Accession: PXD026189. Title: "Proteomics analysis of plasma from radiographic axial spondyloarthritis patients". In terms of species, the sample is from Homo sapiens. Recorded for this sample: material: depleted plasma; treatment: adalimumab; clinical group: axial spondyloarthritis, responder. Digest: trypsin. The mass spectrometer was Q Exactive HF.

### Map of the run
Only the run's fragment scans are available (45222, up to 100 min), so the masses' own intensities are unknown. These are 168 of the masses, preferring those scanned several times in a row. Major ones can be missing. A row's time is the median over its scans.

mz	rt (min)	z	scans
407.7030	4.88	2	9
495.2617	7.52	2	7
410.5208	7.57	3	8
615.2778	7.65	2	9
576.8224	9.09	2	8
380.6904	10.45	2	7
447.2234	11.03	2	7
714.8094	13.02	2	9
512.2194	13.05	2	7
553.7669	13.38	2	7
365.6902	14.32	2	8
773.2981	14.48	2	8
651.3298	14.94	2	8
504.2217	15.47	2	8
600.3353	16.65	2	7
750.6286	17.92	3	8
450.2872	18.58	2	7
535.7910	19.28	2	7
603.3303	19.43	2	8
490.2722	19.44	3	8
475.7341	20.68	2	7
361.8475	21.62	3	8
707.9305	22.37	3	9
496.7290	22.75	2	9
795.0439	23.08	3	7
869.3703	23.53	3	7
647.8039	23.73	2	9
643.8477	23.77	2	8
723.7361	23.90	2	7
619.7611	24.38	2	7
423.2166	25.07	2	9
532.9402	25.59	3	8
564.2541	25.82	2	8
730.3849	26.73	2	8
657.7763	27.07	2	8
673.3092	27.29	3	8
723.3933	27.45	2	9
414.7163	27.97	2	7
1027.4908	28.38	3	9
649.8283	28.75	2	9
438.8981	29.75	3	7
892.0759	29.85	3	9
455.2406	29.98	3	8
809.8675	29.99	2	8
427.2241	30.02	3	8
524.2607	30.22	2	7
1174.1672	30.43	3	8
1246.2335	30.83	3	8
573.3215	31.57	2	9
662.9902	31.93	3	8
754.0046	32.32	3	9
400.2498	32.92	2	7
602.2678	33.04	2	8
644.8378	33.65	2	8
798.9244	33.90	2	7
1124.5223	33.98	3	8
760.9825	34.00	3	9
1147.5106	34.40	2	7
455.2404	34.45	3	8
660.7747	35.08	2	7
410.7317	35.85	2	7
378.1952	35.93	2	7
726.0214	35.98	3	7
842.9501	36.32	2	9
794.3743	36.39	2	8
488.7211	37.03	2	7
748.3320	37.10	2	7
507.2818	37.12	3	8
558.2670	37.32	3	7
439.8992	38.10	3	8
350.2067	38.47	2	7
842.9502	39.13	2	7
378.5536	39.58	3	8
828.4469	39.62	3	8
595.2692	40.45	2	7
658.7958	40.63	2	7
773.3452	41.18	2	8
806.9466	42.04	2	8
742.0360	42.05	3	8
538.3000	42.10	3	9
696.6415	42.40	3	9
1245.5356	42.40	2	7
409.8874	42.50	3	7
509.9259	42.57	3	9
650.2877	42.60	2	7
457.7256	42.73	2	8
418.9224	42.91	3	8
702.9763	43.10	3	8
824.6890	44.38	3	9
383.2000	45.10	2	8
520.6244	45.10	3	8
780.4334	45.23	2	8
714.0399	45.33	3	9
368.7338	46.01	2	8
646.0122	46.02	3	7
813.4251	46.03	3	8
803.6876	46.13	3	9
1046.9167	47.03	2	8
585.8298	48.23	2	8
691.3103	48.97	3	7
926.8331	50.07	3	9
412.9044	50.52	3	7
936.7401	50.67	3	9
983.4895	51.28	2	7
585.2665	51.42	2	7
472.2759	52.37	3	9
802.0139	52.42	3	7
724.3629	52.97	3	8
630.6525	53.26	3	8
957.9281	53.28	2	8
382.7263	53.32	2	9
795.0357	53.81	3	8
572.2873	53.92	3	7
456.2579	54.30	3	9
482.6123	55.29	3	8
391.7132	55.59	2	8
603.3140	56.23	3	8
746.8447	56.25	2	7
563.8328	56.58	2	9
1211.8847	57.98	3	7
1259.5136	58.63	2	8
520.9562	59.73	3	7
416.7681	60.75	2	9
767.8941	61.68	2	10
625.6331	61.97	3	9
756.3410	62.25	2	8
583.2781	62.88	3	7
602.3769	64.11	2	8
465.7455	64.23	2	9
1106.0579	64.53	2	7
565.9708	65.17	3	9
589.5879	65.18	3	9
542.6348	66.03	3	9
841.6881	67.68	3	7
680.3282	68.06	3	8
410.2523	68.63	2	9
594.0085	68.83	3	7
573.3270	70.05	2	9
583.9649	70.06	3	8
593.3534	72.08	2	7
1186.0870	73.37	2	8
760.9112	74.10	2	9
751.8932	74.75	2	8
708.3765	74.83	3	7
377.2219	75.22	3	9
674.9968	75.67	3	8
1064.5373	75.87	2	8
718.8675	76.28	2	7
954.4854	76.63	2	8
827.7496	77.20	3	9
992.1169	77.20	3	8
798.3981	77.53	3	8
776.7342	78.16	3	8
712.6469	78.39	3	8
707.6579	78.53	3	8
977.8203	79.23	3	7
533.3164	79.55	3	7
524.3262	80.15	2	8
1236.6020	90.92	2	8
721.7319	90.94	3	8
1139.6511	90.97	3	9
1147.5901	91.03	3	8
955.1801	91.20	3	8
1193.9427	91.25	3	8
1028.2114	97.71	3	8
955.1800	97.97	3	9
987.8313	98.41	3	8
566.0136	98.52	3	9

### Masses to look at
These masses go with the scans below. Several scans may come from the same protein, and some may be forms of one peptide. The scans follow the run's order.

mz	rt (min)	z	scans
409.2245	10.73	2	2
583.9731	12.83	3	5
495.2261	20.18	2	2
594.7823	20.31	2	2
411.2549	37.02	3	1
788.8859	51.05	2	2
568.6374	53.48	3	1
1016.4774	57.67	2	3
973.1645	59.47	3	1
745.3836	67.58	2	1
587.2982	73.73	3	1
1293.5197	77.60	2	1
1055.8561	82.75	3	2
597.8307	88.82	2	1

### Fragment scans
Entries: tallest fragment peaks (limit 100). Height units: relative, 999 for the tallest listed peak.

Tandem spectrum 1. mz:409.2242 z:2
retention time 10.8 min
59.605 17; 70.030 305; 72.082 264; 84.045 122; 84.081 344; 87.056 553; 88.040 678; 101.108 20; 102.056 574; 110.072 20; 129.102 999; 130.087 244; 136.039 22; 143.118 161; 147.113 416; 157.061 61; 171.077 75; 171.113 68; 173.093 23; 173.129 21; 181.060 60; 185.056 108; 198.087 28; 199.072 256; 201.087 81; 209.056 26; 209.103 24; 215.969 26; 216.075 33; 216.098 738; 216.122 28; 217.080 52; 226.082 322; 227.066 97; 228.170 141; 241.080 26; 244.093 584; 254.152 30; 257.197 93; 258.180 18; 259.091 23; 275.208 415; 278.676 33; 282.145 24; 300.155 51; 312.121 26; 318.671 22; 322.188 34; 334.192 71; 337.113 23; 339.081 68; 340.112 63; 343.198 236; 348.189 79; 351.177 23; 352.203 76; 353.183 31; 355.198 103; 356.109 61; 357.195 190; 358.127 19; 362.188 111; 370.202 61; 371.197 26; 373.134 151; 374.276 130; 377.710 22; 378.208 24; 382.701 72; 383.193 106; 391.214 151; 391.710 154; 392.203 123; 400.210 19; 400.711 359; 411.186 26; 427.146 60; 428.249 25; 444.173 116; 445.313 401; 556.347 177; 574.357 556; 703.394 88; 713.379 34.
Best candidate: NEEAVKK [0.99]
Fragment assignments: 72.082: imm(V), 84.045: imm(E-H2O), 84.081: imm(K-NH3), 87.056: a1, 101.108: imm(K), 102.056: imm(E), 129.102: y1-H2O, 130.087: y1-NH3, 143.118: internal AV-CO, 147.113: y1, 171.113: internal AV, 173.093: internal EA-CO, 201.087: internal EA, 216.098: a2, 226.082: b2-H2O, 227.066: b2-NH3, 228.170: internal VK, 241.080: internal EE-H2O, 244.093: b2, 257.197: y2-H2O, 258.180: y2-NH3, 259.091: internal EE, 275.208: y2, 278.676: y5-H2O^2, 282.145: internal EAV-H2O, 300.155: internal EAV, 343.198: y6-H2O^2, 352.203: y6^2, 356.109: b3-NH3, 373.134: b3, 374.276: y3, 400.711: p-NH3^2, 427.146: b4-NH3, 428.249: internal EAVK, 444.173: b4, 445.313: y4, 556.347: y5-H2O, 574.357: y5, 703.394: y6

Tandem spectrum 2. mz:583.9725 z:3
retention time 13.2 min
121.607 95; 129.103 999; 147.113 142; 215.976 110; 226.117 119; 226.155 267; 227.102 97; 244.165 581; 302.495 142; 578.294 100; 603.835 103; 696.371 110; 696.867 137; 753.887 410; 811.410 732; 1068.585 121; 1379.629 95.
Best candidate: KDN[Deamidated]SVHWERPQKPK [0.35]; KDNSVHWERPQ[Deamidated]KPK [0.05]
Localization is not certain.
Fragment assignments (first sequence): 129.103: y1-H2O, 147.113: y1, 226.117: b2-H2O, 226.155: y2-H2O, 227.102: b2-NH3, 244.165: y2, 578.294: p-NH3^3, 696.371: y11^2, 696.867: y11^2+i, 753.887: b12^2, 811.410: y13^2, 1068.585: y8

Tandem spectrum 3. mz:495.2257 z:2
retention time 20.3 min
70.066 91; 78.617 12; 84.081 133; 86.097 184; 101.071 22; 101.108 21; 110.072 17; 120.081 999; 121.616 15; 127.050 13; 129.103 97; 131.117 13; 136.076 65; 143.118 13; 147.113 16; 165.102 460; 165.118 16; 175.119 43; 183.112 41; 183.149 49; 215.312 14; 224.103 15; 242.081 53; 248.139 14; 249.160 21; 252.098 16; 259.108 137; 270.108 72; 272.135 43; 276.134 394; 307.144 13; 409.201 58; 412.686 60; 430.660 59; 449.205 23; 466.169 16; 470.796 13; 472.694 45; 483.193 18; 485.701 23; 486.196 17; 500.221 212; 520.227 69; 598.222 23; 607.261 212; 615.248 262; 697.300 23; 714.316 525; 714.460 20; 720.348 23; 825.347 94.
Best candidate: FQVDNNN[Ammonia-loss]R [0.40]; FQVDNN[Ammonia-loss]NR [0.15]; FQVDN[Ammonia-loss]NNR [0.15]
Localization is not certain.
Fragment assignments (first sequence): 101.071: imm(Q), 120.081: imm(F), 175.119: y1, 248.139: a2, 259.108: b2-NH3, 272.135: y2, 276.134: b2, 412.686: y7-H2O^2, 483.193: y4-NH3, 500.221: y4, 598.222: y5-NH3, 615.248: y5, 714.316: y6, 825.347: y7-NH3

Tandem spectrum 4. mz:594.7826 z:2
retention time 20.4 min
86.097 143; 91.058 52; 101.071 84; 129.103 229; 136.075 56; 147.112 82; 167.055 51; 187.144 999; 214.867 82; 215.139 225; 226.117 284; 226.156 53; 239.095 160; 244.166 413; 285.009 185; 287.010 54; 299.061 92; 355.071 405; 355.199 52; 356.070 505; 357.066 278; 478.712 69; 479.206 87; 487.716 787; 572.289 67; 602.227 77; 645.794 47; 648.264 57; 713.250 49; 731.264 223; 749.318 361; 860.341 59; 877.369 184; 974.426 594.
Best candidate: TLPQTC[Carbamidomethyl]DEPK [0.99]
Fragment assignments: 86.097: imm(L/I), 101.071: imm(Q), 129.103: y1-H2O, 147.112: y1, 187.144: a2, 215.139: b2, 226.117: internal PQ, 226.156: y2-H2O, 244.166: y2, 355.199: y3-H2O, 478.712: y8-H2O^2, 479.206: y8-NH3^2, 487.716: y8^2, 602.227: internal PQTC[Carbamidomethyl]D, 648.264: y5, 731.264: internal PQTC[Carbamidomethyl]DE, 749.318: y6, 860.341: y7-NH3, 877.369: y7, 974.426: y8

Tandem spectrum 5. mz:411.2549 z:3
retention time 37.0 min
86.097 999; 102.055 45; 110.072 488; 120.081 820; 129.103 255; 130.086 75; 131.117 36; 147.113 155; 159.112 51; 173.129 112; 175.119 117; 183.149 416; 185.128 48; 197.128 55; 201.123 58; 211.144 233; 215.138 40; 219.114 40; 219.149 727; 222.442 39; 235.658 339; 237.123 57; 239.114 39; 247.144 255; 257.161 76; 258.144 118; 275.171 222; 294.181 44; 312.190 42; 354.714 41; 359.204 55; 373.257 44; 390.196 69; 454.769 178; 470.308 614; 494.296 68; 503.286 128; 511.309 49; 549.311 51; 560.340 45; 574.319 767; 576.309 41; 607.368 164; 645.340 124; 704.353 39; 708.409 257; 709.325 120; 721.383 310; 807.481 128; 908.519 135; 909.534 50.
Best candidate: IPLTVTHPVVR [0.99]
Fragment assignments: 86.097: imm(L/I), 110.072: imm(H), 173.129: internal TV-CO, 175.119: y1, 183.149: a2, 197.128: internal PV, 201.123: internal TV, 211.144: b2, 215.138: internal LT, 235.658: y4^2, 239.114: internal TH, 257.161: y2-NH3, 294.181: internal PLT-H2O, 312.190: internal PLT, 354.714: y6^2, 373.257: y3, 454.769: y8^2, 470.308: y4, 511.309: y9^2, 607.368: y5, 708.409: y6, 807.481: y7, 908.519: y8

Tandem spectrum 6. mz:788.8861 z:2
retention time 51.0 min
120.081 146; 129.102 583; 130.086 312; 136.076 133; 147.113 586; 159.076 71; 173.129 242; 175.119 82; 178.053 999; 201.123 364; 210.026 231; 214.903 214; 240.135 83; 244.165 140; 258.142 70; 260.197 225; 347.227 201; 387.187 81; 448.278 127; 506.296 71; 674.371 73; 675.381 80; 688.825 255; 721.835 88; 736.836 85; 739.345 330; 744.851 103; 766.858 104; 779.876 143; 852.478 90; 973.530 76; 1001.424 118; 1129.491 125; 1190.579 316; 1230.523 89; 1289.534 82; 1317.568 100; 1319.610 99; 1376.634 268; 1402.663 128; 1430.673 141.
Best candidate: unknown

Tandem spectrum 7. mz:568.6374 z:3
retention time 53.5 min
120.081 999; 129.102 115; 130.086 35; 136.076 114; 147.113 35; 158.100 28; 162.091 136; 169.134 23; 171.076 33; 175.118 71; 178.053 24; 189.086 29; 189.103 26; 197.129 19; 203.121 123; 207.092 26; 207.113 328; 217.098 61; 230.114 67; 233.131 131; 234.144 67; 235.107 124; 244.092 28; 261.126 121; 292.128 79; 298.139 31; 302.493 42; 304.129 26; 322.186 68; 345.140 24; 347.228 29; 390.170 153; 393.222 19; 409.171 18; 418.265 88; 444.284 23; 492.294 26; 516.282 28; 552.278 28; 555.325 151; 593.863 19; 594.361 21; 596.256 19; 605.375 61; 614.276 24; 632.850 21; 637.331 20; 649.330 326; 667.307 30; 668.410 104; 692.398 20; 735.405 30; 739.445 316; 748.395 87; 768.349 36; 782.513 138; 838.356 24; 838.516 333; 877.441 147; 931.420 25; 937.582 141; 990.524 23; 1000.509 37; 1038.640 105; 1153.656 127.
Best candidate: FSSTQDTVVALHALSK [0.99]
Fragment assignments: 120.081: imm(F), 129.102: y1-H2O, 130.086: y1-NH3, 147.113: y1, 171.076: internal ST-H2O, 189.086: internal ST, 207.113: a2, 217.098: b2-H2O, 230.114: internal TQ, 234.144: y2, 235.107: b2, 244.092: internal QD, 304.129: b3-H2O, 322.186: internal ALH, 345.140: internal TQD, 347.228: y3, 393.222: internal ALHA, 418.265: y4, 555.325: y5, 632.850: y12-NH3^2, 668.410: y6, 735.405: y14^2, 739.445: y7, 838.516: y8, 937.582: y9, 1038.640: y10, 1153.656: y11

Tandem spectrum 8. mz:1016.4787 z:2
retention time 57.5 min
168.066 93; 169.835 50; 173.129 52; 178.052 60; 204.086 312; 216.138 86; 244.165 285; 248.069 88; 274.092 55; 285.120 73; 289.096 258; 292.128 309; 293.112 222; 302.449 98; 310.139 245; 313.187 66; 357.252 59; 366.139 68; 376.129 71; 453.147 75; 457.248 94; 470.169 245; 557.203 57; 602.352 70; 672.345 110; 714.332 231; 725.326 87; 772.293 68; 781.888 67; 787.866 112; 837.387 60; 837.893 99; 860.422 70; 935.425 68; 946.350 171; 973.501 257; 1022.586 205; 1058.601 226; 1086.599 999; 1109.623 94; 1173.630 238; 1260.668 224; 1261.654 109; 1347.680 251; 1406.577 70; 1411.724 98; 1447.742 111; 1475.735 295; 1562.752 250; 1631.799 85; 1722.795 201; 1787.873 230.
Best candidate: EDRDDEWMGVSLARQPK [0.30]
Fragment assignments: 244.165: y2, 946.350: b7, 1086.599: y10, 1631.799: y14, 1787.873: y15

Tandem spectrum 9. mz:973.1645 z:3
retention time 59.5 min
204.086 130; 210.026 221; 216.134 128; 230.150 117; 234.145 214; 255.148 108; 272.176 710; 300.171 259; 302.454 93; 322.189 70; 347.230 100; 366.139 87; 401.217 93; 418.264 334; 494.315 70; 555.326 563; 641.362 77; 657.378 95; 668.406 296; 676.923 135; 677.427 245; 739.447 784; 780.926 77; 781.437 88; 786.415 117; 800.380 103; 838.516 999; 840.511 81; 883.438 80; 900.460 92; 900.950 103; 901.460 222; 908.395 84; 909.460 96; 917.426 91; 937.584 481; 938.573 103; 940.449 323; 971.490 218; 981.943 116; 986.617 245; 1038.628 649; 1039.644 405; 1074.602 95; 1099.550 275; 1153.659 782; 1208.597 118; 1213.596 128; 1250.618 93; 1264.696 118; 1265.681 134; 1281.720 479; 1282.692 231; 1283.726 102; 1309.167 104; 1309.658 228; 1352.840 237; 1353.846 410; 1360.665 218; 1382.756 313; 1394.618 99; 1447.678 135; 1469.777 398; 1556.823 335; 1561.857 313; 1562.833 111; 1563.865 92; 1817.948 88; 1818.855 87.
Best candidate: WITKQQ[Deamidated]NAQGGFSSTQDTVVALHALSK selected as M+1 [0.90]
Fragment assignments: 216.134: y2-H2O, 230.150: internal TK, 234.145: y2, 272.176: a2, 300.171: b2, 322.189: internal ALH, 347.230: y3, 401.217: b3, 418.264: y4, 555.326: y5, 641.362: y12^2, 657.378: b5, 668.406: y6, 739.447: y7, 786.415: b6, 838.516: y8, 883.438: b7-NH3, 900.460: b7, 900.950: y18-NH3^2, 901.460: y18-NH3^2+i, 909.460: y18^2, 937.584: y9, 971.490: b8, 981.943: b18-NH3^2, 1038.628: y10, 1099.550: b9, 1153.659: y11, 1213.596: b11, 1264.696: y12-NH3, 1281.720: y12, 1309.167: y25^2, 1309.658: y25^2+i, 1360.665: b12, 1382.756: y13, 1447.678: b13, 1469.777: y14, 1556.823: y15, 1817.948: y18

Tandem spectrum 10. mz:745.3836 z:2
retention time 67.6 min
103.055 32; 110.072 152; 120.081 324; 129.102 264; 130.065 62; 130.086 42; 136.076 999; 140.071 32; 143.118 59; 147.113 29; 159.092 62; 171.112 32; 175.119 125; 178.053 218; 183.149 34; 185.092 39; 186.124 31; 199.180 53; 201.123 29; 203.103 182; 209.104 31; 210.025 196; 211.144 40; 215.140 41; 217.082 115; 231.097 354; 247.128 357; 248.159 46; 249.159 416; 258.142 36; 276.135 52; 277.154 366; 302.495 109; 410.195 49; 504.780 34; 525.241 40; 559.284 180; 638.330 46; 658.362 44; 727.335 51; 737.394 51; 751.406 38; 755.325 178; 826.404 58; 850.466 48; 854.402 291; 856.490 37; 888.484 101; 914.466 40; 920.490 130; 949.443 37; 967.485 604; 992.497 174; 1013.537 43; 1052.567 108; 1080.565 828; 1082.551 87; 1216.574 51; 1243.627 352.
Best candidate: TEVSSNHVLIYLD [0.95]
Fragment assignments: 110.072: imm(H), 136.076: imm(Y), 203.103: a2, 231.097: b2, 247.128: y2, 249.159: internal IY-CO, 277.154: internal IY, 410.195: y3, 727.335: a7, 755.325: b7, 826.404: a8, 854.402: b8, 967.485: b9, 1052.567: a10, 1080.565: b10, 1243.627: b11

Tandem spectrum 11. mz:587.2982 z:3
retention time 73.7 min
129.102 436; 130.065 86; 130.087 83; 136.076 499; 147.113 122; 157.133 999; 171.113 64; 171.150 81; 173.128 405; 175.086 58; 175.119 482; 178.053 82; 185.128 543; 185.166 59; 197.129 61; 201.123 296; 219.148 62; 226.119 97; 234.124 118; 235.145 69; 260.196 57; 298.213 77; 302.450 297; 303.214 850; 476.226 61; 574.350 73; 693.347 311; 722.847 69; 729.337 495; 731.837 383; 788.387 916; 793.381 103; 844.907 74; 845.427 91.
Best candidate: ALLAYAFALAGNQDKR, carrying a calcium ion in place of two protons (+37.947 Da) at an undetermined site [0.35]
Fragment assignments: 136.076: imm(Y), 157.133: a2, 175.119: y1, 185.128: b2, 298.213: b3, 303.214: y2, 731.837: y13^2, 788.387: y14^2, 793.381: b15^2

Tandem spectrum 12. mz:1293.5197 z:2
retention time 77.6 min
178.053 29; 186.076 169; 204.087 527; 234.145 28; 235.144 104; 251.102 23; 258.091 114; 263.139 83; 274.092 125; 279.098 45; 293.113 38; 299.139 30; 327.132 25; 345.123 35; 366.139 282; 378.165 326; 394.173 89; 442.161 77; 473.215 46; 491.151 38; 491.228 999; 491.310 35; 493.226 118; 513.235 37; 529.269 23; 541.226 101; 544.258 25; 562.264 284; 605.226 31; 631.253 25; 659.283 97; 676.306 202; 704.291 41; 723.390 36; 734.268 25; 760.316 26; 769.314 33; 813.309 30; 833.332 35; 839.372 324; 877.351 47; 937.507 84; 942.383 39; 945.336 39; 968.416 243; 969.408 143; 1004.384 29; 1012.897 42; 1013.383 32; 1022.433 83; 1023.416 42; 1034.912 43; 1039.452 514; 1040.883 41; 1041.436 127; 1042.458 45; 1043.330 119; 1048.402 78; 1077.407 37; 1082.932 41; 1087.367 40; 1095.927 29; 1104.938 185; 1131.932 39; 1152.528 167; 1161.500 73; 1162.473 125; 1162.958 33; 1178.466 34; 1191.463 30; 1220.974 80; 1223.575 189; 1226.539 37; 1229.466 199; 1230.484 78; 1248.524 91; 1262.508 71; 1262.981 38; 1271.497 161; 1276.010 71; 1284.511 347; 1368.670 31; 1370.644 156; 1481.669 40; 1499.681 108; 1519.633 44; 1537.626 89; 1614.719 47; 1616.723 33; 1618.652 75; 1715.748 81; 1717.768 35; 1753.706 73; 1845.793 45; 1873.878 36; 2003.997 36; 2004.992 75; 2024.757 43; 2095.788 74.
Best candidate: no confident match

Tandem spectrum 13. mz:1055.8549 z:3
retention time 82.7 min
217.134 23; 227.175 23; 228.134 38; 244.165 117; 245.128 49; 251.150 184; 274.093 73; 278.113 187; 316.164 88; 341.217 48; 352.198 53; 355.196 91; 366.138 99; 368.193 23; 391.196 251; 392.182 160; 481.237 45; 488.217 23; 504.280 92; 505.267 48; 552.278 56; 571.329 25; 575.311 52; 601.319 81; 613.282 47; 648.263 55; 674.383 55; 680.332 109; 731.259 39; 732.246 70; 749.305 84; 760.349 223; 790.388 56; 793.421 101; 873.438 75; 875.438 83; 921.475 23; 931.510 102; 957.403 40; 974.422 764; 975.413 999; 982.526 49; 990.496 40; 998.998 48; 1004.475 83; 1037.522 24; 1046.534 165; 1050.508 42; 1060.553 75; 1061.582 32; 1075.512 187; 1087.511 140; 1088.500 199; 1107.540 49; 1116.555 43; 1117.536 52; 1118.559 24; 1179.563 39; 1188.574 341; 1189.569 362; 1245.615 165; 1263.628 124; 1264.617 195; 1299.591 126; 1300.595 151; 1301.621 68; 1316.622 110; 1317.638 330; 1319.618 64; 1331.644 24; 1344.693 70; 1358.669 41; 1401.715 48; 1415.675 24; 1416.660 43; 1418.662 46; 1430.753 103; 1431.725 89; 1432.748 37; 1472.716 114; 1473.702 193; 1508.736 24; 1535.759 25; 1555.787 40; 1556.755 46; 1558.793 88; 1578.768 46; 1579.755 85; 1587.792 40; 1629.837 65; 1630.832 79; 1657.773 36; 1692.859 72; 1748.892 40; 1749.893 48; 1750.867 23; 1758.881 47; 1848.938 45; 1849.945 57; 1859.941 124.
Best candidate: YN[Deamidated]ILPEKEEFPFALGVQTLPQTC[Carbamidomethyl]DEPK selected as M+1 [0.80]
Fragment assignments: 244.165: y2, 316.164: internal PFA, 341.217: internal ALGV, 355.196: y3-H2O, 392.182: b3, 505.267: b4, 613.282: internal PEKEE, 648.263: y5, 749.305: y6, 760.349: internal PEKEEF, 790.388: b13^2, 875.438: b15^2, 957.403: y8-NH3, 974.422: y8, 1087.511: y9, 1117.536: b9, 1188.574: y10, 1189.569: y10+i, 1264.617: b10, 1299.591: y11-NH3, 1300.595: y11-NH3+i, 1316.622: y11, 1415.675: y12, 1472.716: y13, 1508.736: b12, 1579.755: b13, 1692.859: b14, 1749.893: b15, 1848.938: b16, 1849.945: b16+i

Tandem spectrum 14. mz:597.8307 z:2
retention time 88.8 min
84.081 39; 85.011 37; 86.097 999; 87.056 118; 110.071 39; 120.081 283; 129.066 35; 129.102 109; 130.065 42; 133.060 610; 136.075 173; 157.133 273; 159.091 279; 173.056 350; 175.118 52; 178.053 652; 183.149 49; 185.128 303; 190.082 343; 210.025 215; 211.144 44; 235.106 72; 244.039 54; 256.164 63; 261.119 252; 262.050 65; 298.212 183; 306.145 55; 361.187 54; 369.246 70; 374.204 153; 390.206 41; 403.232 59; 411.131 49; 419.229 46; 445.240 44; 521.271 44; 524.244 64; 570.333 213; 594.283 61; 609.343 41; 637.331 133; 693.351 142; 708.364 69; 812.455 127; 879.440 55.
Best candidate: ALLAYAFALAGN [0.99]
Fragment assignments: 86.097: imm(L/I), 87.056: imm(N), 120.081: imm(F), 129.066: internal AG, 133.060: y1, 136.075: imm(Y), 157.133: a2, 173.056: y2-NH3, 185.128: b2, 190.082: y2, 235.106: internal AY, 256.164: internal ALA, 261.119: y3, 298.212: b3, 306.145: internal AYA, 369.246: b4, 374.204: y4, 403.232: internal AFAL, 419.229: internal LAYA, 445.240: y5

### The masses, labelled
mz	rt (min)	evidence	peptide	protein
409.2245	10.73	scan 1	NEEAVKK	A2M (or a close relative)
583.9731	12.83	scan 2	KDN[Deamidated]SVHWERPQKPK (only a guess)	A2M, if the peptide is right
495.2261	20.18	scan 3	FQVDNNN[Ammonia-loss]R (only a guess)	A2M, if the peptide is right
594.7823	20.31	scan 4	TLPQTC[Carbamidomethyl]DEPK	A2M
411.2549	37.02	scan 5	IPLTVTHPVVR	A2M
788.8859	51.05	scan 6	no label	-
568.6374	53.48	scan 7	FSSTQDTVVALHALSK	A2M
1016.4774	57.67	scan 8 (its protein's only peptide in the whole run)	EDRDDEWMGVSLARQPK (only a guess)	ITGA9, if the peptide is right (rests on one peptide)
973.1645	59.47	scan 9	WITKQQ[Deamidated]NAQGGFSSTQDTVVALHALSK selected as M+1	A2M
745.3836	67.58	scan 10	TEVSSNHVLIYLD	A2M
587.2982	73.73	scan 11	ALLAYAFALAGNQDKR plus a calcium ion in place of two protons (+37.947 Da), site not determined (only a guess)	A2M, if the peptide is right
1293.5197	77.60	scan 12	no label	-
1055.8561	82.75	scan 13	YN[Deamidated]ILPEKEEFPFALGVQTLPQTC[Carbamidomethyl]DEPK selected as M+1 (uncertain)	A2M, if the peptide is right
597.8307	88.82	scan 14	ALLAYAFALAGN	A2M

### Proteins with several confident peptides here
- Scans 1, 4, 5, 7, 9, 10 and 14: 7 peptides of Alpha-2-macroglobulin (A2M, P01023). These scans cover residues 1112-1122, 1148-1159, 1171-1177, 1237-1263, 1347-1356 and 1408-1420 of its 1474 residues. 1 of the peptides could also come from a close relative. Scans 2, 3, 11 and 13 may belong here too.